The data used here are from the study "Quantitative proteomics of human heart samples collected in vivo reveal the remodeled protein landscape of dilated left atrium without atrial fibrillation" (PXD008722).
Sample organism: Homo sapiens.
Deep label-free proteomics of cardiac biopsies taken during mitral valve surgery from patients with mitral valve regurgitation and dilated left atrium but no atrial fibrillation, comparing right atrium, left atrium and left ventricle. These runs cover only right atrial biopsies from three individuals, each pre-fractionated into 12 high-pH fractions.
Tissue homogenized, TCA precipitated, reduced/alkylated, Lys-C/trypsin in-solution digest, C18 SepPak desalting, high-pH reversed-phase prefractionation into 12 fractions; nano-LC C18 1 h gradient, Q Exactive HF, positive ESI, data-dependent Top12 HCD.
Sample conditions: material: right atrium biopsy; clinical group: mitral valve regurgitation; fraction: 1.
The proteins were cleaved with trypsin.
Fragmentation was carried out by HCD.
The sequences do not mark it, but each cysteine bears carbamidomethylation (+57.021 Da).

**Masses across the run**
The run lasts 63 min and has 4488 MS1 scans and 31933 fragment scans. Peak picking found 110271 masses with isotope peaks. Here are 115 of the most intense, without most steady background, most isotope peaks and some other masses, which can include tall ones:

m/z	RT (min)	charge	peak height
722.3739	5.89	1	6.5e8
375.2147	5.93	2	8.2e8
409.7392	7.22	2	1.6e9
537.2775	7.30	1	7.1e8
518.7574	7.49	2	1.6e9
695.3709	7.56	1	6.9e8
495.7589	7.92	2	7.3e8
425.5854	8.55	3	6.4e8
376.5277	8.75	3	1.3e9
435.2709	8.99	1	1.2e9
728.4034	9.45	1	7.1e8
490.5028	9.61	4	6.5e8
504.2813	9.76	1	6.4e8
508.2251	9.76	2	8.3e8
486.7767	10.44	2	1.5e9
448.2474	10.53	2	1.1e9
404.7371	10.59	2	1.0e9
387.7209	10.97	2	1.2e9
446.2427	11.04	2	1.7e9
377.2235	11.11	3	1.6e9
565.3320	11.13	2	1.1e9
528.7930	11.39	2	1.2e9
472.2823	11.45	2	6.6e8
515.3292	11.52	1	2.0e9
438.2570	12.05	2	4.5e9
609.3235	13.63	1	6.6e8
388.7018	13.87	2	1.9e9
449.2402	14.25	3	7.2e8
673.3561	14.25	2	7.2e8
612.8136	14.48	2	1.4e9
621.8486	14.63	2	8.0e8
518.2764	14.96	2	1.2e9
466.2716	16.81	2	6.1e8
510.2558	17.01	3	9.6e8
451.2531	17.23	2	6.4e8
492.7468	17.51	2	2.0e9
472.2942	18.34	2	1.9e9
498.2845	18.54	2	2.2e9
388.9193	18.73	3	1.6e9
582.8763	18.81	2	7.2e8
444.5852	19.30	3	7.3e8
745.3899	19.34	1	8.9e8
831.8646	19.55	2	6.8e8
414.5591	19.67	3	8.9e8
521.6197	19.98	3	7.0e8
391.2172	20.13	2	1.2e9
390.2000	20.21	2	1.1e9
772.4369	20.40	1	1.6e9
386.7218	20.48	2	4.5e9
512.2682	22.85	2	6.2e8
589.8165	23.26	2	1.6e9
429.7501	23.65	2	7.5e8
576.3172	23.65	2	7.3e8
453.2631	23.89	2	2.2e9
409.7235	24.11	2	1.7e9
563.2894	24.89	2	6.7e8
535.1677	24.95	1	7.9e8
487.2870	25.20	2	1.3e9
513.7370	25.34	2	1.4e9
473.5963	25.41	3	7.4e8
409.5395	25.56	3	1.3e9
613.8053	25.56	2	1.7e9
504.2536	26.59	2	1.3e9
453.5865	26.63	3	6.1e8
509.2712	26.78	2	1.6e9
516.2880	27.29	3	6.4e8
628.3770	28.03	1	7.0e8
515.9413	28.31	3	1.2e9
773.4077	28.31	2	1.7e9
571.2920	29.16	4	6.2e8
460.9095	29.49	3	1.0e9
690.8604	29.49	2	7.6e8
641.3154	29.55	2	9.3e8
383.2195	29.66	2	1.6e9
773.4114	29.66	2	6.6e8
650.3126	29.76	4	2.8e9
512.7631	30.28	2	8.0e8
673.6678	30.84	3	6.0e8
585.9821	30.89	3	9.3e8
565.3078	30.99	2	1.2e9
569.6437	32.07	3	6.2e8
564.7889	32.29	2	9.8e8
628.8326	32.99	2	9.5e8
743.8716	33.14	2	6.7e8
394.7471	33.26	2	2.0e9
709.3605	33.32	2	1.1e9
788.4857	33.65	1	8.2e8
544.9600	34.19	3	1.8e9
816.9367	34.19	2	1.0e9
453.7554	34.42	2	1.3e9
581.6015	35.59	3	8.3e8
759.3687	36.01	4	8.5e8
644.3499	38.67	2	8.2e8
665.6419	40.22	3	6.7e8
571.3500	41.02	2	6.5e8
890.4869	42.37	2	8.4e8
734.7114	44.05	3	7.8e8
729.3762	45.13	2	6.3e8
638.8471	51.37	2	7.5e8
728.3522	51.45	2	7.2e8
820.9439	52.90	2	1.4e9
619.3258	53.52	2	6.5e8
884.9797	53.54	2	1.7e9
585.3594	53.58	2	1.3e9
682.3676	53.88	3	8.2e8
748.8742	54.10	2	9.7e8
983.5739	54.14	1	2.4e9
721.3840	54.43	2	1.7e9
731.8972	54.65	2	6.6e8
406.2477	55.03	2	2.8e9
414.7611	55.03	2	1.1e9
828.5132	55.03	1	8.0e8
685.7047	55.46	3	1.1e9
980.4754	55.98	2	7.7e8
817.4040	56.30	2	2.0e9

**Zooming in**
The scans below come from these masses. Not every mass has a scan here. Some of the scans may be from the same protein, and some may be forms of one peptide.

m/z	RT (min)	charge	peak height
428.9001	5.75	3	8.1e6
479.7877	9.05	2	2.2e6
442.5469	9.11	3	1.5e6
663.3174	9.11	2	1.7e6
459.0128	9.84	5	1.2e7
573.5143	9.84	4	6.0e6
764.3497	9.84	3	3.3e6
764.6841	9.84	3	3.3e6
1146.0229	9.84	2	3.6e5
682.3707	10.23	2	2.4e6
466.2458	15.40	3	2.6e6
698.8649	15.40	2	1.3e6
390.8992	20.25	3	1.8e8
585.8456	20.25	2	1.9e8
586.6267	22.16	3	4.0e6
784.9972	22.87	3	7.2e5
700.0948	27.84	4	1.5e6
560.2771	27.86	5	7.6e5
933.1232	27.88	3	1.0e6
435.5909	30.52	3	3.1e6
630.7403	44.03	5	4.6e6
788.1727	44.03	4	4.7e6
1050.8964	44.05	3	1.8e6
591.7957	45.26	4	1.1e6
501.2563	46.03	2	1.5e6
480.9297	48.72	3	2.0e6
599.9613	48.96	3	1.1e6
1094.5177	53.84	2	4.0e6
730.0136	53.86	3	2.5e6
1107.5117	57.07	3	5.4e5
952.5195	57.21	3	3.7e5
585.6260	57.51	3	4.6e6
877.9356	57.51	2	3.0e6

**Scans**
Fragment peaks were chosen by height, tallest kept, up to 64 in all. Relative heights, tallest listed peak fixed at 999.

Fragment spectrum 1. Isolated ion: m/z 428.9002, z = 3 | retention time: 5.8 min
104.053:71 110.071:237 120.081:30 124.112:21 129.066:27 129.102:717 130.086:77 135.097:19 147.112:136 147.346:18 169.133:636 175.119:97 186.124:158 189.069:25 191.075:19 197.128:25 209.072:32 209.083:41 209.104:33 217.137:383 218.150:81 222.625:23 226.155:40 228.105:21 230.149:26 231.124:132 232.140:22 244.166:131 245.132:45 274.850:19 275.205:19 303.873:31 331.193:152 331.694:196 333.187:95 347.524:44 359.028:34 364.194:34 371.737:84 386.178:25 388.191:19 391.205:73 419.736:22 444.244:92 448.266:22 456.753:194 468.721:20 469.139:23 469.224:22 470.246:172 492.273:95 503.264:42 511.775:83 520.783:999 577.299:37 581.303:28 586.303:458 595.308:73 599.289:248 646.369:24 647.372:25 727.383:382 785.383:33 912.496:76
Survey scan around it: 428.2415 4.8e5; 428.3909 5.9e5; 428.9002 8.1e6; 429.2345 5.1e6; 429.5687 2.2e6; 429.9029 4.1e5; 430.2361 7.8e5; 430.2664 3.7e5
Leading candidate: LMGAGKKEHTGR
Reliability: confident
Marked peaks:
175.12 → y(1)
232.14 → y(2)
333.19 → y(3)
470.25 → y(4)
599.29 → y(5)
727.38 → y(6)
364.19 → y(6)(2+)
912.50 → y(8)
456.75 → y(8)(2+)
492.27 → y(9)(2+)
520.78 → y(10)(2+)
347.52 → y(10)(3+)
586.30 → y(11)(2+)
391.21 → y(11)(3+)
245.13 → b(2)
511.78 → y(10)-H2O(2+)
577.30 → y(11)-H2O(2+)
217.14 → a(2)
129.07 → internal GA
186.12 → internal GK
189.07 → internal MG
104.05 → immonium M
110.07 → immonium H

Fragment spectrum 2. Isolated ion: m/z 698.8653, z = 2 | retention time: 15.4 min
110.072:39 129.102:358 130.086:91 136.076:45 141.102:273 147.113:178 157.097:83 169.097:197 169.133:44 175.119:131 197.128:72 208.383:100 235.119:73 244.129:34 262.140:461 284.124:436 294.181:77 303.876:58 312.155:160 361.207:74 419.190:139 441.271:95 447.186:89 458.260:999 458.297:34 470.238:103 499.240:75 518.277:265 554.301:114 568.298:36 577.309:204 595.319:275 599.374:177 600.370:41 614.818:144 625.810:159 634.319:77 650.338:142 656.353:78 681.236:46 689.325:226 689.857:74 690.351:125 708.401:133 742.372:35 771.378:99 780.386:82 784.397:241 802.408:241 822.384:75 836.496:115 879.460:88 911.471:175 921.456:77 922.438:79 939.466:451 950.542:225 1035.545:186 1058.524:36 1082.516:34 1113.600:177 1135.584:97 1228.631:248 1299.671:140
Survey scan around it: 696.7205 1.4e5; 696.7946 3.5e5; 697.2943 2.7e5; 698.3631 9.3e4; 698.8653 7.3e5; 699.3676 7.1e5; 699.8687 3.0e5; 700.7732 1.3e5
Leading candidate: PADYNKIHPVDK
Reliability: confident
Marked peaks:
147.11 → y(1)
262.14 → y(2)
361.21 → y(3)
458.26 → y(4)
595.32 → y(5)
708.40 → y(6)
836.50 → y(7)
950.54 → y(8)
1113.60 → y(9)
1228.63 → y(10)
614.82 → y(10)(2+)
1299.67 → y(11)
650.34 → y(11)(2+)
169.10 → b(2)
284.12 → b(3)
447.19 → b(4)
689.33 → b(6)
802.41 → b(7)
939.47 → b(8)
470.24 → b(8)(2+)
1135.58 → b(10)
568.30 → b(10)(2+)
625.81 → b(11)(2+)
129.10 → y(1)-H2O
130.09 → y(1)-NH3
244.13 → y(2)-H2O
577.31 → y(5)-H2O
784.40 → b(7)-H2O
921.46 → b(8)-H2O
922.44 → b(8)-NH3
141.10 → a(2)
419.19 → a(4)
911.47 → a(8)
689.86 → parent-H2O(2+)
690.35 → parent-NH3(2+)
169.13 → internal PV-CO
197.13 → internal PV
235.12 → internal HP
312.16 → internal PVD
110.07 → immonium H
136.08 → immonium Y

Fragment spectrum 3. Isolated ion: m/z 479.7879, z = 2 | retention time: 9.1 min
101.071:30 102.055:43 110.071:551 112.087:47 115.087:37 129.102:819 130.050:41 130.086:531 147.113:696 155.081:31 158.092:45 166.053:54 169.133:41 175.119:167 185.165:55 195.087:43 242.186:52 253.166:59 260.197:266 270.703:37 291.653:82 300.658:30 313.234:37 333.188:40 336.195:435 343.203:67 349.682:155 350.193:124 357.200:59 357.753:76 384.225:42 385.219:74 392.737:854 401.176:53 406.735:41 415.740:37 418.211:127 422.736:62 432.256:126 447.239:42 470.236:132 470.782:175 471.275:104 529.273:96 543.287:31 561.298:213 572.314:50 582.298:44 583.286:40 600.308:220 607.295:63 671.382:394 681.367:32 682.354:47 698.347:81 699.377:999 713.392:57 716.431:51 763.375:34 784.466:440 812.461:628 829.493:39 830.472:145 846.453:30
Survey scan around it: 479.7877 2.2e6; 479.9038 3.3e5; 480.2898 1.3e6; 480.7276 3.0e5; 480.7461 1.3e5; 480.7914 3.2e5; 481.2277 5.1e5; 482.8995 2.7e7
Leading candidate: [Acetyl]-SDRKAVIK
Reliability: confident
Marked peaks:
147.11 → y(1)
260.20 → y(2)
357.75 → y(6)(2+)
130.05 → b(1)
401.18 → b(3)
529.27 → b(4)
600.31 → b(5)
300.66 → b(5)(2+)
699.38 → b(6)
350.19 → b(6)(2+)
812.46 → b(7)
406.74 → b(7)(2+)
129.10 → y(1)-H2O
130.09 → y(1)-NH3
242.19 → y(2)-H2O
582.30 → b(5)-H2O
583.29 → b(5)-NH3
291.65 → b(5)-H2O(2+)
681.37 → b(6)-H2O
682.35 → b(6)-NH3
102.06 → a(1)
572.31 → a(5)
671.38 → a(6)
784.47 → a(7)
470.78 → parent-H2O(2+)
471.28 → parent-NH3(2+)
112.09 → immonium R-NH3

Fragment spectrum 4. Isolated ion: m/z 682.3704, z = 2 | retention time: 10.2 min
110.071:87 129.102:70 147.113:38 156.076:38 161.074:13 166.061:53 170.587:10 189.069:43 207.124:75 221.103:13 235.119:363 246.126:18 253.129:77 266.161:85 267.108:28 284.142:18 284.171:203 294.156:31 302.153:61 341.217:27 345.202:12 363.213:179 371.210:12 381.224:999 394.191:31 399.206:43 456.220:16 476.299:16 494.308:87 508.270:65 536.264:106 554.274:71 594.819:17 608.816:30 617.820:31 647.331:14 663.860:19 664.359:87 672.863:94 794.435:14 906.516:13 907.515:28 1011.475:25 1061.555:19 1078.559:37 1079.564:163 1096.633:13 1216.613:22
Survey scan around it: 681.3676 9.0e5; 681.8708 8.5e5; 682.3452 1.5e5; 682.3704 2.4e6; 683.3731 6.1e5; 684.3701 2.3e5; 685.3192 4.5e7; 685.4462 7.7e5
Leading candidate: EHTGRLVIGDHK via the M+2 peak
Reliability: likely
Marked peaks:
147.11 → y(1)
284.17 → y(2)
456.22 → y(4)
267.11 → b(2)
906.52 → b(8)
1078.56 → b(10)
129.10 → y(1)-H2O
266.16 → y(2)-H2O
110.07 → immonium H
907.52 → b(8) iso1
1079.56 → b(10) iso1

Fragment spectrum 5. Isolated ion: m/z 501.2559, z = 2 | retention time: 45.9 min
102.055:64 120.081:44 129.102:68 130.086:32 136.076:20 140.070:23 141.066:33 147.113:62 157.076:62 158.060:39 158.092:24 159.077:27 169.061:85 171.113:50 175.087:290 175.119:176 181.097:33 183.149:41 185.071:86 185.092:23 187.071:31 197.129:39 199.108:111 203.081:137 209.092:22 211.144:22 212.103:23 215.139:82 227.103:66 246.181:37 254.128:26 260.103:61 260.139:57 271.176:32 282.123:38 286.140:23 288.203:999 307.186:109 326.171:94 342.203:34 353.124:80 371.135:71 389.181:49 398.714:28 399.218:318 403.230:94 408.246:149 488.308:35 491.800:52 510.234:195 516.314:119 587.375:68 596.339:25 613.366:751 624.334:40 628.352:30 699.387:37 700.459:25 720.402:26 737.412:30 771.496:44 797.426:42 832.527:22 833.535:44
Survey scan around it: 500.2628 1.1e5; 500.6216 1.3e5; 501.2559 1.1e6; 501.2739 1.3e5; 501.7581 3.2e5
Leading candidate: EGW[Oxidation]PLDIR
Reliability: likely
Marked peaks:
175.12 → y(1)
288.20 → y(2)
403.23 → y(3)
516.31 → y(4)
613.37 → y(5)
307.19 → y(5)(2+)
187.07 → b(2)
158.09 → y(1)-NH3
271.18 → y(2)-NH3
596.34 → y(5)-NH3
797.43 → y(6)-H2O
399.22 → y(6)-H2O(2+)
169.06 → b(2)-H2O
371.14 → b(3)-H2O
102.06 → a(1)
159.08 → a(2)
183.15 → internal PL-CO
211.14 → internal PL
260.10 → internal GW[Oxidation]
326.17 → internal PLD
342.20 → internal LDI

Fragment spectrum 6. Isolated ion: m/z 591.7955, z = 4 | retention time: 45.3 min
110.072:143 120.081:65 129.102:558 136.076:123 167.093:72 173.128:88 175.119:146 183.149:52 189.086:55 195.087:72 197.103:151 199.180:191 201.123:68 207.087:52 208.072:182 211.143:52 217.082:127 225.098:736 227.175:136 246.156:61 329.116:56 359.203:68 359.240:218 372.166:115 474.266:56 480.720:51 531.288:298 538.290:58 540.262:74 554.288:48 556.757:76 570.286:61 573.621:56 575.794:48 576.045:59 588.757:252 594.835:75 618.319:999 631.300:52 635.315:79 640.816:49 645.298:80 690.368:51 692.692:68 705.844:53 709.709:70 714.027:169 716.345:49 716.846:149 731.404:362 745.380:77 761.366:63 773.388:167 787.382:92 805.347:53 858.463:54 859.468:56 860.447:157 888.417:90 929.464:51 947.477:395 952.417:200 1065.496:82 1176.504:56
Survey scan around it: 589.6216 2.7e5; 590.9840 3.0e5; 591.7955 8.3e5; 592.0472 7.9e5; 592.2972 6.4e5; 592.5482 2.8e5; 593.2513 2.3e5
Leading candidate: SHFGRDLM[Oxidation]TDLKSEISGDLAR
Reliability: confident
Marked peaks:
175.12 → y(1)
246.16 → y(2)
359.24 → y(3)
474.27 → y(4)
531.29 → y(5)
618.32 → y(6)
731.40 → y(7)
860.45 → y(8)
947.48 → y(9)
538.29 → y(10)(2+)
594.84 → y(11)(2+)
714.03 → y(19)(3+)
225.10 → b(2)
372.17 → b(3)
480.72 → b(8)(2+)
1176.50 → b(10)
588.76 → b(10)(2+)
645.30 → b(11)(2+)
929.46 → y(9)-H2O
207.09 → b(2)-H2O
197.10 → a(2)
575.79 → parent-CH4SO(4+)
173.13 → internal IS-CO
189.09 → internal TD-CO
201.12 → internal IS
217.08 → internal TD
110.07 → immonium H
120.08 → immonium F
576.05 → parent-CH4SO(4+) iso1

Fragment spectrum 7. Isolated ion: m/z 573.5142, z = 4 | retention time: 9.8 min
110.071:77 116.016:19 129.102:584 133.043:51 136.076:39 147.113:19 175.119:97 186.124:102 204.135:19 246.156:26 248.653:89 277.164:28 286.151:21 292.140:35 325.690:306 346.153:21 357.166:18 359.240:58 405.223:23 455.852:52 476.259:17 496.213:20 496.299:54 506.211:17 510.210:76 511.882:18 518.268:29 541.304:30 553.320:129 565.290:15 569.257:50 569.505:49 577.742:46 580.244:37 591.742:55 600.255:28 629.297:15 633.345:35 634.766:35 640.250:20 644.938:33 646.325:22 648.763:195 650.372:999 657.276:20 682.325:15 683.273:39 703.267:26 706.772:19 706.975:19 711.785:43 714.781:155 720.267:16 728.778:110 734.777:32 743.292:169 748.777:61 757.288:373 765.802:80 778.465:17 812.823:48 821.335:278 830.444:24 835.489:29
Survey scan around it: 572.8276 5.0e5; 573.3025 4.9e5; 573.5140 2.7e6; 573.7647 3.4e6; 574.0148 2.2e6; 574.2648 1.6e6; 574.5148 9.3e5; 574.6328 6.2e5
Leading candidate: REREQCCYNCGKPGHLAR
Reliability: confident
Marked peaks:
175.12 → y(1)
246.16 → y(2)
359.24 → y(3)
496.30 → y(4)
248.65 → y(4)(2+)
553.32 → y(5)
277.16 → y(5)(2+)
650.37 → y(6)
325.69 → y(6)(2+)
778.47 → y(7)
835.49 → y(8)
286.15 → b(2)
510.21 → b(7)(2+)
591.74 → b(8)(2+)
648.76 → b(9)(2+)
728.78 → b(10)(2+)
757.29 → b(11)(2+)
821.34 → b(12)(2+)
580.24 → b(13)(3+)
644.94 → b(15)(3+)
633.35 → y(6)-NH3
682.33 → b(5)-NH3
640.25 → b(9)-NH3(2+)
720.27 → b(10)-NH3(2+)
748.78 → b(11)-NH3(2+)
812.82 → b(12)-NH3(2+)
569.26 → parent-NH3(4+)
186.12 → internal GK
292.14 → internal PGH
346.15 → internal CGK
405.22 → internal PGHL
476.26 → internal PGHLA
110.07 → immonium H
133.04 → immonium C(cam)
136.08 → immonium Y
569.51 → parent-NH3(4+) iso1

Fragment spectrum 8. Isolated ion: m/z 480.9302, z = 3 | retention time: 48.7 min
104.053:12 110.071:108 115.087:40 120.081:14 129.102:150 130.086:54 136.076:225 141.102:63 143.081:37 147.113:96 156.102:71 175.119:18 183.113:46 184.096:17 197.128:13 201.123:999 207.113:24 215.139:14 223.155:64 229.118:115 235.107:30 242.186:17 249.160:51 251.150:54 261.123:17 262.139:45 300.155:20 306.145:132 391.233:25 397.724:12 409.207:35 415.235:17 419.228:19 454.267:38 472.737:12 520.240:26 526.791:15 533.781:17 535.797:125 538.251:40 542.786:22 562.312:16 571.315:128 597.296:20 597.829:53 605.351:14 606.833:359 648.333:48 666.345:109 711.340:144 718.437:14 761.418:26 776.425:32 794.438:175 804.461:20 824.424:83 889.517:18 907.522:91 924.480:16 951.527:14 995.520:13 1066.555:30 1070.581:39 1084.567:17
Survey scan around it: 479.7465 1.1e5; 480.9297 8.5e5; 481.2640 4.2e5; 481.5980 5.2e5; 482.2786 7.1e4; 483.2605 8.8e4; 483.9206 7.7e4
Leading candidate: DIAAYIKKEFDK
Reliability: confident
Marked peaks:
147.11 → y(1)
262.14 → y(2)
409.21 → y(3)
538.25 → y(4)
666.35 → y(5)
794.44 → y(6)
397.72 → y(6)(2+)
907.52 → y(7)
454.27 → y(7)(2+)
1070.58 → y(8)
535.80 → y(8)(2+)
571.32 → y(9)(2+)
606.83 → y(10)(2+)
229.12 → b(2)
300.16 → b(3)
129.10 → y(1)-H2O
130.09 → y(1)-NH3
520.24 → y(4)-H2O
648.33 → y(5)-H2O
776.43 → y(6)-H2O
889.52 → y(7)-H2O
526.79 → y(8)-H2O(2+)
562.31 → y(9)-H2O(2+)
597.83 → y(10)-H2O(2+)
201.12 → a(2)
115.09 → internal AA-CO
143.08 → internal AA
207.11 → internal AY-CO
235.11 → internal AY
242.19 → internal IK
306.15 → internal AAY
419.23 → internal IAAY
120.08 → immonium F
136.08 → immonium Y

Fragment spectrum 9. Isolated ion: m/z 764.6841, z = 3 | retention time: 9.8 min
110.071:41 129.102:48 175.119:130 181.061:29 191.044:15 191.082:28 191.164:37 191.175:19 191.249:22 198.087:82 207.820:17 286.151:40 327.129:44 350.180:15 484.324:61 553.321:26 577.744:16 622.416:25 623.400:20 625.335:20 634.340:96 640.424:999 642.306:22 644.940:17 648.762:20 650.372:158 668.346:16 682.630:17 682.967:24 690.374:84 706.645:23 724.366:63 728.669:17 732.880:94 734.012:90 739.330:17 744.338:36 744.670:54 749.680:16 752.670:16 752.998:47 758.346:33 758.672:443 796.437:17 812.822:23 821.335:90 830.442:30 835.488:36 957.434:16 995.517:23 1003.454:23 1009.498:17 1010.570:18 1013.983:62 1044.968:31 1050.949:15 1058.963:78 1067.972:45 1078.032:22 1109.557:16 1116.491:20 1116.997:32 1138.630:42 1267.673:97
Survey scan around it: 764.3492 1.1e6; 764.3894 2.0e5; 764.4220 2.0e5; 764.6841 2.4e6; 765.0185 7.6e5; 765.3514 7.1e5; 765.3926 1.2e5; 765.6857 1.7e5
Leading candidate: REREQCCYNCGKPGHLAR via the M+1 peak
Reliability: confident
Marked peaks:
175.12 → y(1)
553.32 → y(5)
650.37 → y(6)
835.49 → y(8)
995.52 → y(9)
1109.56 → y(10)
1003.45 → y(16)(2+)
1067.97 → y(17)(2+)
286.15 → b(2)
350.18 → b(5)(2+)
648.76 → b(9)(2+)
821.34 → b(12)(2+)
1058.96 → b(17)(2+)
812.82 → b(12)-NH3(2+)
758.35 → parent-H2O(3+)
758.67 → parent-NH3(3+)
110.07 → immonium H

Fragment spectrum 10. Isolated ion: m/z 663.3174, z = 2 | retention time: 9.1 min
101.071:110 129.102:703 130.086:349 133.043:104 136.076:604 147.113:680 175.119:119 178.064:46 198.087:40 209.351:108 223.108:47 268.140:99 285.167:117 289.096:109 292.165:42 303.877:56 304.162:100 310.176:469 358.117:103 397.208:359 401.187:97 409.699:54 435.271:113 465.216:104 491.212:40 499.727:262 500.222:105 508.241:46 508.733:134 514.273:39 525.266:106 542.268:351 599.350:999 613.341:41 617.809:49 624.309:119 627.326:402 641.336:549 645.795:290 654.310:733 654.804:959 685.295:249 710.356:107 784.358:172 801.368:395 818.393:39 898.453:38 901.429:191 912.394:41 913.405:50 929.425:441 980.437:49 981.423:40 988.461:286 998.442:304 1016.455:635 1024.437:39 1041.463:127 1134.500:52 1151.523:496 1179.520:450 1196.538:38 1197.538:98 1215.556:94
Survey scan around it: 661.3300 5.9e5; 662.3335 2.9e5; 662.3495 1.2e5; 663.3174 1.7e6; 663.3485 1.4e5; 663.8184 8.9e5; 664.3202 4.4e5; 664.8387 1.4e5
Leading candidate: QRQEVCQSYK
Reliability: confident
Marked peaks:
147.11 → y(1)
310.18 → y(2)
397.21 → y(3)
525.27 → y(4)
685.30 → y(5)
784.36 → y(6)
913.41 → y(7)
1041.46 → y(8)
285.17 → b(2)
542.27 → b(4)
641.34 → b(5)
801.37 → b(6)
401.19 → b(6)(2+)
929.43 → b(7)
465.22 → b(7)(2+)
1016.46 → b(8)
508.73 → b(8)(2+)
1179.52 → b(9)
129.10 → y(1)-H2O
130.09 → y(1)-NH3
292.17 → y(2)-H2O
508.24 → y(4)-NH3
1024.44 → y(8)-NH3
268.14 → b(2)-NH3
624.31 → b(5)-NH3
912.39 → b(7)-NH3
998.44 → b(8)-H2O
499.73 → b(8)-H2O(2+)
500.22 → b(8)-NH3(2+)
101.07 → a(1)
514.27 → a(4)
613.34 → a(5)
901.43 → a(7)
988.46 → a(8)
1151.52 → a(9)
654.31 → parent-H2O(2+)
654.80 → parent-NH3(2+)
289.10 → internal CQ
133.04 → immonium C(cam)
136.08 → immonium Y

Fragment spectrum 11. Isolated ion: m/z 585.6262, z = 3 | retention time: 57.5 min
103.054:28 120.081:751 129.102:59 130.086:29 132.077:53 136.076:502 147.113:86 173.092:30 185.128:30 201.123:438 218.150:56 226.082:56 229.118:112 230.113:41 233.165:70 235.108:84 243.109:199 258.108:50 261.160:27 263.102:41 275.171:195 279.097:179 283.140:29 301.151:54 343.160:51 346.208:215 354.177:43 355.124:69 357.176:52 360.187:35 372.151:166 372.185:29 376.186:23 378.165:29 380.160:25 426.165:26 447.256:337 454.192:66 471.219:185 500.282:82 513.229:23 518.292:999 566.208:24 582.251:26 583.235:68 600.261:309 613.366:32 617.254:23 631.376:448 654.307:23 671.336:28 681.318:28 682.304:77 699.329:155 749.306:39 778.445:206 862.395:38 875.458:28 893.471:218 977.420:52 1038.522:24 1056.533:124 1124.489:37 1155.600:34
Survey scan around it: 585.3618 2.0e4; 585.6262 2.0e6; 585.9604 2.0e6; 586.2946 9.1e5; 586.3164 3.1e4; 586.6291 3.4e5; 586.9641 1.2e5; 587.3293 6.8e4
Leading candidate: DINQEVYN[Deamidated]FLATAGAK
Reliability: confident
Marked peaks:
147.11 → y(1)
218.15 → y(2)
275.17 → y(3)
346.21 → y(4)
447.26 → y(5)
518.29 → y(6)
631.38 → y(7)
778.45 → y(8)
893.47 → y(9)
1056.53 → y(10)
1155.60 → y(11)
229.12 → b(2)
343.16 → b(3)
471.22 → b(4)
600.26 → b(5)
699.33 → b(6)
862.40 → b(7)
977.42 → b(8)
1124.49 → b(9)
129.10 → y(1)-H2O
130.09 → y(1)-NH3
500.28 → y(6)-H2O
613.37 → y(7)-H2O
875.46 → y(9)-H2O
1038.52 → y(10)-H2O
454.19 → b(4)-NH3
582.25 → b(5)-H2O
583.24 → b(5)-NH3
681.32 → b(6)-H2O
682.30 → b(6)-NH3
201.12 → a(2)
671.34 → a(6)
173.09 → internal AT
185.13 → internal LA
230.11 → internal TAG
233.17 → internal FL-CO
235.11 → internal N[Deamidated]F-CO
243.11 → internal NQ
258.11 → internal QE
261.16 → internal FL
263.10 → internal N[Deamidated]F
279.10 → internal YN[Deamidated]
301.15 → internal ATAG
357.18 → internal QEV
372.15 → internal NQE
376.19 → internal N[Deamidated]FL
378.17 → internal VYN[Deamidated]
426.17 → internal YN[Deamidated]F
120.08 → immonium F
136.08 → immonium Y

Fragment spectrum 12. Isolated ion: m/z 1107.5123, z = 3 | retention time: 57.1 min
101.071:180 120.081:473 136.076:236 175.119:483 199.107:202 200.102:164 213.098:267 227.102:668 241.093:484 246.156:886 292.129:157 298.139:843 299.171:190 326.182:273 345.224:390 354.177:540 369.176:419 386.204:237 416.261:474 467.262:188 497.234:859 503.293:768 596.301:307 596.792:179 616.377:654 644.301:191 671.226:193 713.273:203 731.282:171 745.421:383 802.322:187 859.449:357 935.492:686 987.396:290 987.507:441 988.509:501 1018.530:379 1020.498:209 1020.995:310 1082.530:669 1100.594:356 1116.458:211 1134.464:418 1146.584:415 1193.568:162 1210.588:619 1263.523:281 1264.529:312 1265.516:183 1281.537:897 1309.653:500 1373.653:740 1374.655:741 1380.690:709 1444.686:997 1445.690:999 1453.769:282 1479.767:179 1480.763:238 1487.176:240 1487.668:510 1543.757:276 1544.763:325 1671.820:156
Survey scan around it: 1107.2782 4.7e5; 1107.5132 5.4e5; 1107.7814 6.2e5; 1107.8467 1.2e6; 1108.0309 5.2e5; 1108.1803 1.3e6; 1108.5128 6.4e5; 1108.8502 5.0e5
Leading candidate: LSGGDDDAAGQFFPEAAQVAYQM[Oxidation]W[Trp->Kynurenin]ELSAVAR
Reliability: probable
Marked peaks:
175.12 → y(1)
246.16 → y(2)
345.22 → y(3)
416.26 → y(4)
503.29 → y(5)
616.38 → y(6)
745.42 → y(7)
935.49 → y(8)
1082.53 → y(9)
1210.59 → y(10)
1373.65 → y(11)
1444.69 → y(12)
1543.76 → y(13)
1671.82 → y(14)
1020.50 → y(18)(2+)
731.28 → b(8)
802.32 → b(9)
987.40 → b(11)
1134.46 → b(12)
1281.54 → b(13)
1018.53 → y(9)-CH4SO
1146.58 → y(10)-CH4SO
1193.57 → y(10)-NH3
596.79 → y(10)-H2O(2+)
1309.65 → y(11)-CH4SO
1380.69 → y(12)-CH4SO
1479.77 → y(13)-CH4SO
713.27 → b(8)-H2O
1116.46 → b(12)-H2O
1263.52 → b(13)-H2O
199.11 → internal PE-CO
200.10 → internal AQ
227.10 → internal PE
292.13 → internal YQ
298.14 → internal PEA
299.17 → internal AQV
369.18 → internal PEAA
497.23 → internal PEAAQ
596.30 → internal PEAAQV
101.07 → immonium Q
120.08 → immonium F
136.08 → immonium Y
1021.00 → y(18)(2+) iso1
1264.53 → b(13)-H2O iso1
1374.66 → y(11) iso1
1445.69 → y(12) iso1
1480.76 → y(13)-CH4SO iso1
1544.76 → y(13) iso1

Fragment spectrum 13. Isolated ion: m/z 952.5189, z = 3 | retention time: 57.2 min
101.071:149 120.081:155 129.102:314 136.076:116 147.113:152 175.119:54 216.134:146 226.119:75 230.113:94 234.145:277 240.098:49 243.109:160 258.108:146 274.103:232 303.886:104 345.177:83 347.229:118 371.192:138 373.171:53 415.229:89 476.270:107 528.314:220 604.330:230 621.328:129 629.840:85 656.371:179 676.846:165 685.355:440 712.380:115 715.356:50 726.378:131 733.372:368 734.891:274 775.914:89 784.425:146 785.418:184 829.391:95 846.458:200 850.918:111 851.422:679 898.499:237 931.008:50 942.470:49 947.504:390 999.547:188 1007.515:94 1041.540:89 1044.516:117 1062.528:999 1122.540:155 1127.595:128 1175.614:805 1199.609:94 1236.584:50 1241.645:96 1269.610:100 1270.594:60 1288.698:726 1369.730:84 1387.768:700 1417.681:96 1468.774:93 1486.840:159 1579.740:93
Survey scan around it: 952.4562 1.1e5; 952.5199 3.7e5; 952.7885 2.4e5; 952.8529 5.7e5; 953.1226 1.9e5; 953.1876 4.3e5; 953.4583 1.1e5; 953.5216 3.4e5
Leading candidate: SKQALQELTQNQVVLLDTLEQEISK
Reliability: confident
Marked peaks:
147.11 → y(1)
234.15 → y(2)
347.23 → y(3)
476.27 → y(4)
604.33 → y(5)
733.37 → y(6)
846.46 → y(7)
947.50 → y(8)
1062.53 → y(9)
1175.61 → y(10)
1288.70 → y(11)
1387.77 → y(12)
1486.84 → y(13)
216.13 → b(2)
415.23 → b(4)
528.31 → b(5)
656.37 → b(6)
785.42 → b(7)
898.50 → b(8)
999.55 → b(9)
1127.60 → b(10)
1241.65 → b(11)
621.33 → b(11)(2+)
685.36 → b(12)(2+)
1468.77 → b(13)
734.89 → b(13)(2+)
784.43 → b(14)(2+)
129.10 → y(1)-H2O
715.36 → y(6)-H2O
1044.52 → y(9)-H2O
676.85 → b(12)-NH3(2+)
726.38 → b(13)-NH3(2+)
775.91 → b(14)-NH3(2+)
230.11 → internal TQ
240.10 → internal QE-H2O
243.11 → internal QN
258.11 → internal QE
371.19 → internal LQE
101.07 → immonium Q

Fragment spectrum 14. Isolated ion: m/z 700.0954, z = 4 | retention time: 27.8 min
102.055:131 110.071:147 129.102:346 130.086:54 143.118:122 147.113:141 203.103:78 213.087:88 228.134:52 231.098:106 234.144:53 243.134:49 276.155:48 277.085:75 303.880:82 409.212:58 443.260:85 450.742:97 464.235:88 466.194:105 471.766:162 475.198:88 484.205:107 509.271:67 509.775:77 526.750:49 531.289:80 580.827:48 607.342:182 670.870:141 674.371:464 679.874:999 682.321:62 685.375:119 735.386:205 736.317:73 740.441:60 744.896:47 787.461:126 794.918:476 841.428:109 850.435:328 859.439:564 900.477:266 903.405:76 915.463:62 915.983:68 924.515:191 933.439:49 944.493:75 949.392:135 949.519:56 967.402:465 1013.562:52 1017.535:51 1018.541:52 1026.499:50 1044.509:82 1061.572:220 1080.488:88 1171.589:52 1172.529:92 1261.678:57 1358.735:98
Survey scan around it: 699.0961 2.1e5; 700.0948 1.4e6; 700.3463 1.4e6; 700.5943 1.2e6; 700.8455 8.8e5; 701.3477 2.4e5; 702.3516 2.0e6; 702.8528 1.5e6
Leading candidate: M[Oxidation]ETKTESSGIETEPTVHHLPLSTEK
Reliability: confident
Marked peaks:
147.11 → y(1)
276.16 → y(2)
464.24 → y(4)
674.37 → y(6)
787.46 → y(7)
924.52 → y(8)
1061.57 → y(9)
531.29 → y(9)(2+)
580.83 → y(10)(2+)
1261.68 → y(11)
1358.74 → y(12)
679.87 → y(12)(2+)
794.92 → y(14)(2+)
859.44 → y(15)(2+)
915.98 → y(16)(2+)
944.49 → y(17)(2+)
277.09 → b(2)
736.32 → b(6)
967.40 → b(9)
484.21 → b(9)(2+)
1080.49 → b(10)
129.10 → y(1)-H2O
130.09 → y(1)-NH3
670.87 → y(12)-H2O(2+)
735.39 → y(13)-H2O(2+)
850.44 → y(15)-H2O(2+)
213.09 → b(2)-CH4SO
903.41 → b(9)-CH4SO
949.39 → b(9)-H2O
475.20 → b(9)-H2O(2+)
203.10 → internal ET-CO
231.10 → internal ET
243.13 → internal IE
685.38 → internal PTVHHL
102.06 → immonium E
110.07 → immonium H

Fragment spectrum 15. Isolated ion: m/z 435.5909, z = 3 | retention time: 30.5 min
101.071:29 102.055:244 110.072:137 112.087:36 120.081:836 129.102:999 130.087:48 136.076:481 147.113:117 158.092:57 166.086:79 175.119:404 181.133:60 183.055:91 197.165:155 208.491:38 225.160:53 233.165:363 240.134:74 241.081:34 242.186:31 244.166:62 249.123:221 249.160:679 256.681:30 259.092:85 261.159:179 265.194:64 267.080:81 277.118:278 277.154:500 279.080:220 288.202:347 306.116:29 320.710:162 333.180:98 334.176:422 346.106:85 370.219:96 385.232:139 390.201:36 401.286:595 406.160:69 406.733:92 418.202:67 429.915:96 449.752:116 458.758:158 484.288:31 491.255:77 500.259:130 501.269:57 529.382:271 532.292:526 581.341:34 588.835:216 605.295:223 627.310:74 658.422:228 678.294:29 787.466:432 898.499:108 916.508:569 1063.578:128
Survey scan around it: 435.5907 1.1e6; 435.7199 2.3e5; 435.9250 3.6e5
Leading candidate: KLFEEEKLLR
Reliability: confident
Marked peaks:
175.12 → y(1)
288.20 → y(2)
401.29 → y(3)
529.38 → y(4)
265.19 → y(4)(2+)
658.42 → y(5)
787.47 → y(6)
916.51 → y(7)
458.76 → y(7)(2+)
1063.58 → y(8)
532.29 → y(8)(2+)
588.84 → y(9)(2+)
242.19 → b(2)
158.09 → y(1)-NH3
256.68 → y(4)-NH3(2+)
320.71 → y(5)-H2O(2+)
385.23 → y(6)-H2O(2+)
898.50 → y(7)-H2O
449.75 → y(7)-H2O(2+)
225.16 → b(2)-NH3
501.27 → b(4)-NH3
429.92 → parent-NH3(3+)
233.17 → internal LF-CO
241.08 → internal EE-H2O
249.12 → internal FE-CO
259.09 → internal EE
261.16 → internal LF
277.12 → internal FE
390.20 → internal LFE
406.16 → internal FEE
102.06 → immonium E
112.09 → immonium R-NH3
120.08 → immonium F

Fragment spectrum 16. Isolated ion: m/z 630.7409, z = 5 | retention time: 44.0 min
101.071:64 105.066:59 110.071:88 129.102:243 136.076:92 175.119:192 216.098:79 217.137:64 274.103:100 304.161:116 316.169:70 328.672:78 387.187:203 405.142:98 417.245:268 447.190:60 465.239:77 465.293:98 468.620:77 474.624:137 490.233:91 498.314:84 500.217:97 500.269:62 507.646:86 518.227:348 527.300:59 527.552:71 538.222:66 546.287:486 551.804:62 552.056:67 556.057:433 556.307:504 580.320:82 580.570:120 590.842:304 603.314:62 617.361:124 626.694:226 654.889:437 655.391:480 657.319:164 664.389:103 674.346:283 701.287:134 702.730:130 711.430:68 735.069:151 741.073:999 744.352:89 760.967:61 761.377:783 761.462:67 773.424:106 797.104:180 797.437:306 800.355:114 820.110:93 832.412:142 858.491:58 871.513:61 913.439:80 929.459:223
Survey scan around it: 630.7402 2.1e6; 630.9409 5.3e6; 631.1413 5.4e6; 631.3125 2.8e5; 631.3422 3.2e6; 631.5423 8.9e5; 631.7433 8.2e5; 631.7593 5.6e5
Leading candidate: RLNRPLTLSEKIVYGHLDDPASQEIER
Reliability: confident
Marked peaks:
175.12 → y(1)
304.16 → y(2)
417.25 → y(3)
546.29 → y(4)
674.35 → y(5)
761.38 → y(6)
832.41 → y(7)
929.46 → y(8)
465.24 → y(8)(2+)
590.84 → b(10)(2+)
654.89 → b(11)(2+)
711.43 → b(12)(2+)
474.62 → b(12)(3+)
760.97 → b(13)(2+)
507.65 → b(13)(3+)
626.69 → b(16)(3+)
664.39 → b(17)(3+)
702.73 → b(18)(3+)
741.07 → b(19)(3+)
773.42 → b(20)(3+)
797.10 → b(21)(3+)
657.32 → y(5)-NH3
328.67 → y(5)-H2O(2+)
744.35 → y(6)-NH3
216.10 → internal SQ
101.07 → immonium Q
110.07 → immonium H
136.08 → immonium Y
655.39 → b(11)(2+) iso1
761.46 → b(13)(2+) iso1
797.44 → b(21)(3+) iso1

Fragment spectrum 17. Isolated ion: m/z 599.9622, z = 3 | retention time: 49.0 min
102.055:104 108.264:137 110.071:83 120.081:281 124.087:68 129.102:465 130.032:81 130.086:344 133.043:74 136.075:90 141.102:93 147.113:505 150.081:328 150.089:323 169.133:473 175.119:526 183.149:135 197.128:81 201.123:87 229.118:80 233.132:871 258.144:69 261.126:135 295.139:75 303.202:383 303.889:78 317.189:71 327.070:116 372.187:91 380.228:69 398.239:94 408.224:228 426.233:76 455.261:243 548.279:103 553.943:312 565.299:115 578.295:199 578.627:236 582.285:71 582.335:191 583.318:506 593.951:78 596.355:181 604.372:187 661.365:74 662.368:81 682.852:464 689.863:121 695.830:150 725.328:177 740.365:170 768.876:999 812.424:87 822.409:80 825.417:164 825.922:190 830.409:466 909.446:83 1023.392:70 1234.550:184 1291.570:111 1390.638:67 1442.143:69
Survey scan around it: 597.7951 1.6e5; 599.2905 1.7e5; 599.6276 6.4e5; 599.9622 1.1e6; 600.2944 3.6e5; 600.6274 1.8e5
Leading candidate: M[Oxidation]LGN[Deamidated]GRLEALCFDGVK via the M+1 peak
Reliability: likely
Marked peaks:
147.11 → y(1)
303.20 → y(3)
565.30 → y(5)
725.33 → y(6)
909.45 → y(8)
682.85 → y(12)(2+)
740.37 → y(13)(2+)
768.88 → y(14)(2+)
825.42 → y(15)(2+)
261.13 → b(2)
129.10 → y(1)-H2O
130.09 → y(1)-NH3
197.13 → b(2)-CH4SO
233.13 → a(2)
578.30 → parent-CH4SO(3+)
593.95 → parent-NH3(3+)
102.06 → immonium E
120.08 → immonium F
133.04 → immonium C(cam)
578.63 → parent-CH4SO(3+) iso1
825.92 → y(15)(2+) iso1

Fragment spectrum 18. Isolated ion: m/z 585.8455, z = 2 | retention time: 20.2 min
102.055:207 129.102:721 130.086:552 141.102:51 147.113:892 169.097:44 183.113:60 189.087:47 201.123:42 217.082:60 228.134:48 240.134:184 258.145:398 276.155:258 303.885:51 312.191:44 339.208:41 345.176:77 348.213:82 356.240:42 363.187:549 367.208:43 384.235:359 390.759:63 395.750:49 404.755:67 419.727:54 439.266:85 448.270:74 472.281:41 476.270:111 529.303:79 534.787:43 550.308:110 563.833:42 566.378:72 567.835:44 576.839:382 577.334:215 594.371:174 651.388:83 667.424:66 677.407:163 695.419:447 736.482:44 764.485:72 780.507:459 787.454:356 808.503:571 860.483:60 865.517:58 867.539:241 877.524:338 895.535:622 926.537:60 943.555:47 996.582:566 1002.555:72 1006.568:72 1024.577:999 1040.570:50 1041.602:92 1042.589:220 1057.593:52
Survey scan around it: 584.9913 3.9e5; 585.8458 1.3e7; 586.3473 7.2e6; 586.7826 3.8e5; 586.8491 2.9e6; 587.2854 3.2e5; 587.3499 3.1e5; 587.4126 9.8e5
Leading candidate: LNRPLTLSEK
Reliability: confident
Marked peaks:
147.11 → y(1)
276.16 → y(2)
363.19 → y(3)
476.27 → y(4)
787.45 → y(7)
943.56 → y(8)
472.28 → y(8)(2+)
1057.59 → y(9)
529.30 → y(9)(2+)
228.13 → b(2)
384.24 → b(3)
594.37 → b(5)
695.42 → b(6)
348.21 → b(6)(2+)
808.50 → b(7)
404.76 → b(7)(2+)
895.54 → b(8)
448.27 → b(8)(2+)
1024.58 → b(9)
129.10 → y(1)-H2O
130.09 → y(1)-NH3
258.15 → y(2)-H2O
345.18 → y(3)-H2O
926.54 → y(8)-NH3
1040.57 → y(9)-NH3
367.21 → b(3)-NH3
677.41 → b(6)-H2O
339.21 → b(6)-H2O(2+)
395.75 → b(7)-H2O(2+)
877.52 → b(8)-H2O
439.27 → b(8)-H2O(2+)
1006.57 → b(9)-H2O
356.24 → a(3)
566.38 → a(5)
667.42 → a(6)
780.51 → a(7)
867.54 → a(8)
996.58 → a(9)
576.84 → parent-H2O(2+)
577.33 → parent-NH3(2+)
183.11 → internal LS-H2O
189.09 → internal SE-CO
201.12 → internal LS
217.08 → internal SE
312.19 → internal PLT
102.06 → immonium E

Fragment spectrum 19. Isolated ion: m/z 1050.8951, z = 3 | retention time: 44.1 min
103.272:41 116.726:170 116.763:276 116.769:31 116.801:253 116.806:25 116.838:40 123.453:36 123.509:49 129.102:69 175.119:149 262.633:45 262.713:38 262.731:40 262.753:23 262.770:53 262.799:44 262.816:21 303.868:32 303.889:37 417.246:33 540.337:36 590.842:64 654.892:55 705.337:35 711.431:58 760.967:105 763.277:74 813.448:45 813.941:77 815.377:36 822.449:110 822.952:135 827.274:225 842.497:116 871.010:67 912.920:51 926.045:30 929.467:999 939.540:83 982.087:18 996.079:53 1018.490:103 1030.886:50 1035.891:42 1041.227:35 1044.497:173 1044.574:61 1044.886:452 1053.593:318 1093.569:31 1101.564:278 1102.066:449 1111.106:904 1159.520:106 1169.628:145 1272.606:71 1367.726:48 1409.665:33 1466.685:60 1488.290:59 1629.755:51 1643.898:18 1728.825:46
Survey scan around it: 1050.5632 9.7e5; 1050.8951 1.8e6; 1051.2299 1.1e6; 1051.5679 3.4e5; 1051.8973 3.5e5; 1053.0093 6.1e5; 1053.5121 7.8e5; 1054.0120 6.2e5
Leading candidate: RLNRPLTLSEKIVYGHLDDPASQEIER via the M+1 peak
Reliability: confident
Marked peaks:
175.12 → y(1)
417.25 → y(3)
929.47 → y(8)
1044.50 → y(9)
1159.52 → y(10)
1272.61 → y(11)
1409.67 → y(12)
705.34 → y(12)(2+)
1466.69 → y(13)
1629.76 → y(14)
815.38 → y(14)(2+)
1728.83 → y(15)
540.34 → b(4)
590.84 → b(10)(2+)
654.89 → b(11)(2+)
711.43 → b(12)(2+)
760.97 → b(13)(2+)
842.50 → b(14)(2+)
871.01 → b(15)(2+)
939.54 → b(16)(2+)
996.08 → b(17)(2+)
1053.59 → b(18)(2+)
1111.11 → b(19)(2+)
1488.29 → b(26)(2+)
1044.89 → parent-NH3(3+)

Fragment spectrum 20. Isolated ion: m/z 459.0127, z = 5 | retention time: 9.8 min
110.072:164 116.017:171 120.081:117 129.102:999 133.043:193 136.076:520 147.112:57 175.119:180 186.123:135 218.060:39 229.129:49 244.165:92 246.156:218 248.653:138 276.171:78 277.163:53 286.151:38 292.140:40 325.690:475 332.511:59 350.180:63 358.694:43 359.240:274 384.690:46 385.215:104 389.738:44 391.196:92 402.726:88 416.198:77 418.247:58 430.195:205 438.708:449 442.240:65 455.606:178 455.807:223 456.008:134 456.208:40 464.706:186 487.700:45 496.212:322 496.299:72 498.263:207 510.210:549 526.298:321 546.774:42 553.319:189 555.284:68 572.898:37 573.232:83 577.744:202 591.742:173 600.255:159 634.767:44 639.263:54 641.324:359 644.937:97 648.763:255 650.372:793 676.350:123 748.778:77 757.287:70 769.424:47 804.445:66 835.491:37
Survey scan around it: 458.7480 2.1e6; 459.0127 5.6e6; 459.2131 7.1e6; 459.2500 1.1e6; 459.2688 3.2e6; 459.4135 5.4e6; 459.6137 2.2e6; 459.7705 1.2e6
The same neutral mass as scan 7, at another charge and at about the same time. Recurring here: that scan's y(3), y(4), y(4)(2+), y(5), y(5)(2+), y(6), y(6)(2+) and y(8).
Leading candidate: REREQCCYNCGKPGHLAR
Reliability: confident
Marked peaks:
175.12 → y(1)
246.16 → y(2)
359.24 → y(3)
496.30 → y(4)
248.65 → y(4)(2+)
553.32 → y(5)
277.16 → y(5)(2+)
650.37 → y(6)
325.69 → y(6)(2+)
389.74 → y(7)(2+)
835.49 → y(8)
418.25 → y(8)(2+)
498.26 → y(9)(2+)
332.51 → y(9)(3+)
555.28 → y(10)(2+)
286.15 → b(2)
350.18 → b(5)(2+)
430.20 → b(6)(2+)
510.21 → b(7)(2+)
591.74 → b(8)(2+)
648.76 → b(9)(2+)
757.29 → b(11)(2+)
644.94 → b(15)(3+)
229.13 → y(2)-NH3
546.77 → y(10)-NH3(2+)
748.78 → b(11)-NH3(2+)
455.61 → parent-NH3(5+)
186.12 → internal GK
218.06 → internal CG
292.14 → internal PGH
110.07 → immonium H
133.04 → immonium C(cam)
136.08 → immonium Y
455.81 → parent-NH3(5+) iso1
456.01 → parent-NH3(5+) iso2
456.21 → parent-NH3(5+) iso3
Probably mixed in: FKDPNAPK, 2+, precursor 458.75. Ions: y(1) 147.11, y(2) 244.17, b(2) 276.17, b(3) 391.20, y(5) 526.30, y(6) 641.32, y(7) 769.42

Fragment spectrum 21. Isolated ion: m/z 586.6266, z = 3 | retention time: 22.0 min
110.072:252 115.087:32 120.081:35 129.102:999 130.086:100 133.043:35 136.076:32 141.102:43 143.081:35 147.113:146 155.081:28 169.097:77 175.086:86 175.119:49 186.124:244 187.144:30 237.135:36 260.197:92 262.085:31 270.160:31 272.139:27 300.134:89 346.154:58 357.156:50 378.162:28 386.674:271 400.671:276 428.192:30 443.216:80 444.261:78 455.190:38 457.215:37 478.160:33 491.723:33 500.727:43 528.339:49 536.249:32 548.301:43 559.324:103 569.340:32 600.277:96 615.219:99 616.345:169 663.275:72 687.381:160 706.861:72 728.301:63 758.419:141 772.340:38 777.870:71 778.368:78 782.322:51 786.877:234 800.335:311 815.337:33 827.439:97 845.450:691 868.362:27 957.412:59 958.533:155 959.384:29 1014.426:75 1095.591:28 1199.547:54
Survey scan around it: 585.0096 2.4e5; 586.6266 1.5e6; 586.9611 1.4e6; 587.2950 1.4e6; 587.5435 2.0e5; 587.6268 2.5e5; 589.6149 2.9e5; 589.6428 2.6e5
Leading candidate: GKCTTDHISAAGPW[Oxidation]LK
Reliability: likely
Other candidates: GKCTTDHISAAGP[Oxidation]WLK (unlikely)
Marked peaks, taking the likeliest candidate:
147.11 → y(1)
260.20 → y(2)
559.32 → y(4)
616.35 → y(5)
687.38 → y(6)
758.42 → y(7)
845.45 → y(8)
958.53 → y(9)
1095.59 → y(10)
548.30 → y(10)(2+)
706.86 → y(13)(2+)
786.88 → y(14)(2+)
186.12 → b(2)
346.15 → b(3)
663.28 → b(6)
800.34 → b(7)
400.67 → b(7)(2+)
457.22 → b(8)(2+)
500.73 → b(9)(2+)
536.25 → b(10)(2+)
1199.55 → b(12)
600.28 → b(12)(2+)
129.10 → y(1)-H2O
130.09 → y(1)-NH3
444.26 → y(3)-H2O
827.44 → y(8)-H2O
777.87 → y(14)-H2O(2+)
778.37 → y(14)-NH3(2+)
169.10 → b(2)-NH3
782.32 → b(7)-H2O
491.72 → b(9)-H2O(2+)
772.34 → a(7)
115.09 → internal AA-CO
143.08 → internal AA
155.08 → internal GP
262.09 → internal CT
272.14 → internal PW[Oxidation]-CO
300.13 → internal PW[Oxidation]
357.16 → internal GPW[Oxidation]
428.19 → internal AGPW[Oxidation]
455.19 → internal TTDH
478.16 → internal CTTD
110.07 → immonium H
133.04 → immonium C(cam)

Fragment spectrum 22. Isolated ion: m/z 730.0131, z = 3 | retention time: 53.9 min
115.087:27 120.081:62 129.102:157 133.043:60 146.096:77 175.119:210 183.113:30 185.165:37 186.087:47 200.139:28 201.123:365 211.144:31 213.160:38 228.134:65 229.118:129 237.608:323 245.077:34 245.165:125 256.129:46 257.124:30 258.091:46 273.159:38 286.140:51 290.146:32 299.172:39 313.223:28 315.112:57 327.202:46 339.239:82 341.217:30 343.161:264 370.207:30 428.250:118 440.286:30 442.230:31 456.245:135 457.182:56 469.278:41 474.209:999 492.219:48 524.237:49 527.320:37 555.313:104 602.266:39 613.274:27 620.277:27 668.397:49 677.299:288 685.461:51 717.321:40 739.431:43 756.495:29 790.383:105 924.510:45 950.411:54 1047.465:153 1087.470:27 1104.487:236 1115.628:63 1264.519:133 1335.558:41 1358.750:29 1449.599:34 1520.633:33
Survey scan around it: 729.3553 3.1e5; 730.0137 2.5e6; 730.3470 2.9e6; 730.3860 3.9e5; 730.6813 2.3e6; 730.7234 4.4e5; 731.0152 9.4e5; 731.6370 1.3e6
Leading candidate: DLGGIVLANACGPCIGQW[Oxidation]DR
Reliability: probable
Marked peaks:
175.12 → y(1)
290.15 → y(2)
492.22 → y(3)
620.28 → y(4)
677.30 → y(5)
790.38 → y(6)
950.41 → y(7)
1047.47 → y(8)
524.24 → y(8)(2+)
1104.49 → y(9)
1264.52 → y(10)
1335.56 → y(11)
1449.60 → y(12)
1520.63 → y(13)
229.12 → b(2)
286.14 → b(3)
343.16 → b(4)
456.25 → b(5)
555.31 → b(6)
668.40 → b(7)
739.43 → b(8)
924.51 → b(10)
474.21 → y(3)-H2O
237.61 → y(3)-H2O(2+)
602.27 → y(4)-H2O
1087.47 → y(9)-NH3
201.12 → a(2)
428.25 → a(5)
527.32 → a(6)
185.17 → internal IV-CO
186.09 → internal AN
213.16 → internal IV
228.13 → internal LGG
257.12 → internal ANA
258.09 → internal PC
299.17 → internal LAN
315.11 → internal CGP
327.20 → internal GGIV
341.22 → internal LGGI
370.21 → internal LANA
133.04 → immonium C(cam)

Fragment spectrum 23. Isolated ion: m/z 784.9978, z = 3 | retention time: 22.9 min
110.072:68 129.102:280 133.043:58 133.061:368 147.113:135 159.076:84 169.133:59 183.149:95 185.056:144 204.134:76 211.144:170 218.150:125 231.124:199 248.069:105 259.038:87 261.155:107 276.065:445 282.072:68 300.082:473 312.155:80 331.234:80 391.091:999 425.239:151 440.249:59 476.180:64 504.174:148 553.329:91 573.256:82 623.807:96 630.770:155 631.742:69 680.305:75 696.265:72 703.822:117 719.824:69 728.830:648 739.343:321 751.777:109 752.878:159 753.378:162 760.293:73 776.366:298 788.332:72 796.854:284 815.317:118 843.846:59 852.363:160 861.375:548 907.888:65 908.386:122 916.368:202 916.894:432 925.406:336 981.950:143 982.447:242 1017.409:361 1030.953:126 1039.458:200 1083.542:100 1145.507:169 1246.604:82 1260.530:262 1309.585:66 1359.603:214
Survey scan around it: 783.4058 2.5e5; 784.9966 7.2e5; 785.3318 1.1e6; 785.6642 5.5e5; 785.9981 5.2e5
Leading candidate: DCDLQEDACYNCGR[Methyl]GGHIAK
Reliability: likely
Marked peaks:
147.11 → y(1)
218.15 → y(2)
331.23 → y(3)
1083.54 → y(10)
1246.60 → y(11)
623.81 → y(11)(2+)
703.82 → y(12)(2+)
739.34 → y(13)(2+)
796.85 → y(14)(2+)
861.38 → y(15)(2+)
925.41 → y(16)(2+)
981.95 → y(17)(2+)
1039.46 → y(18)(2+)
276.07 → b(2)
391.09 → b(3)
504.17 → b(4)
129.10 → y(1)-H2O
852.36 → y(15)-H2O(2+)
916.89 → y(16)-NH3(2+)
1030.95 → y(18)-NH3(2+)
248.07 → a(2)
476.18 → a(4)
110.07 → immonium H
133.04 → immonium C(cam)
982.45 → y(17)(2+) iso1

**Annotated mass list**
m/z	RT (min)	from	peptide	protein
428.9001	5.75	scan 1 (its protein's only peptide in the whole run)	LMGAGKKEHTGR	SMAP (rests on one peptide)
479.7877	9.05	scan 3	[Acetyl]-SDRKAVIK	DYNLL2
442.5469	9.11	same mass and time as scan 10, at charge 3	QRQEVCQSYK	ANXA6
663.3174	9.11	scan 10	QRQEVCQSYK	ANXA6
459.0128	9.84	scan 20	REREQCCYNCGKPGHLAR	CNBP
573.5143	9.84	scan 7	REREQCCYNCGKPGHLAR	CNBP
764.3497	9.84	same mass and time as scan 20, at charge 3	REREQCCYNCGKPGHLAR	CNBP
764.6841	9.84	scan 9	REREQCCYNCGKPGHLAR via the M+1 peak	CNBP
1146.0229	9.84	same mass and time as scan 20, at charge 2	REREQCCYNCGKPGHLAR	CNBP
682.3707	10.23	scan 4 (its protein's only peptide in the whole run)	EHTGRLVIGDHK via the M+2 peak (uncertain)	SMAP, if the peptide is right (rests on one peptide)
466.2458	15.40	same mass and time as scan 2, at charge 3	PADYNKIHPVDK	ACO2
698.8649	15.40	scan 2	PADYNKIHPVDK	ACO2
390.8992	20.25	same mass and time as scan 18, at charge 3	LNRPLTLSEK	ACO2
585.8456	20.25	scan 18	LNRPLTLSEK	ACO2
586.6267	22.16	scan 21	GKCTTDHISAAGPW[Oxidation]LK (uncertain)	ACO2, if the peptide is right
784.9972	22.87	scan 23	DCDLQEDACYNCGR[Methyl]GGHIAK (uncertain)	CNBP, if the peptide is right
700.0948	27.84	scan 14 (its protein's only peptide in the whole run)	M[Oxidation]ETKTESSGIETEPTVHHLPLSTEK	EPB41L3 (rests on one peptide)
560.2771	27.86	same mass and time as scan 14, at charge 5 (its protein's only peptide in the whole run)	M[Oxidation]ETKTESSGIETEPTVHHLPLSTEK	EPB41L3 (rests on one peptide)
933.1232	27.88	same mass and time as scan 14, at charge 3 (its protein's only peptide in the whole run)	M[Oxidation]ETKTESSGIETEPTVHHLPLSTEK	EPB41L3 (rests on one peptide)
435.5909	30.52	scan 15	KLFEEEKLLR	MRPL9
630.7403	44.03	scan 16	RLNRPLTLSEKIVYGHLDDPASQEIER	ACO2
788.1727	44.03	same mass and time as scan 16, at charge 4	RLNRPLTLSEKIVYGHLDDPASQEIER	ACO2
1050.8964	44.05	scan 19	RLNRPLTLSEKIVYGHLDDPASQEIER via the M+1 peak	ACO2
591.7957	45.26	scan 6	SHFGRDLM[Oxidation]TDLKSEISGDLAR	ANXA6
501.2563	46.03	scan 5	EGW[Oxidation]PLDIR (uncertain)	ACO2, if the peptide is right
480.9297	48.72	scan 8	DIAAYIKKEFDK	DYNLL2
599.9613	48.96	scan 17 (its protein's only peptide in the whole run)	M[Oxidation]LGN[Deamidated]GRLEALCFDGVK via the M+1 peak (uncertain)	EIF1AY, if the peptide is right (rests on one peptide)
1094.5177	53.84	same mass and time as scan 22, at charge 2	DLGGIVLANACGPCIGQW[Oxidation]DR	ACO2
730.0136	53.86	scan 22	DLGGIVLANACGPCIGQW[Oxidation]DR	ACO2
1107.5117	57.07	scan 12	LSGGDDDAAGQFFPEAAQVAYQM[Oxidation]W[Trp->Kynurenin]ELSAVAR	ANXA6
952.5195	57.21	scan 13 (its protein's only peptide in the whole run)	SKQALQELTQNQVVLLDTLEQEISK	BLOC1S6 (rests on one peptide)
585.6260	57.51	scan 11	DINQEVYN[Deamidated]FLATAGAK	ACO2
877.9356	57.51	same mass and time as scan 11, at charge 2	DINQEVYN[Deamidated]FLATAGAK	ACO2

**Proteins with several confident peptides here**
- Scans 2, 11, 16, 18, 19 and 22: 5 peptides of Aconitate hydratase, mitochondrial (ACO2, Q99798). These scans cover residues 58-84, 145-160, 438-457 and 712-723 of its 780 residues. Scans 5 and 21 may belong here too.
- Scans 3 and 8: 2 peptides of Dynein light chain 2, cytoplasmic (DYNLL2, Q96FJ2). These scans cover residues 2-9 and 37-48 of its 89 residues.
- Scans 6, 10 and 12: 3 peptides of Annexin A6 (ANXA6, P08133). These scans cover residues 54-63, 320-350 and 407-427 of its 673 residues.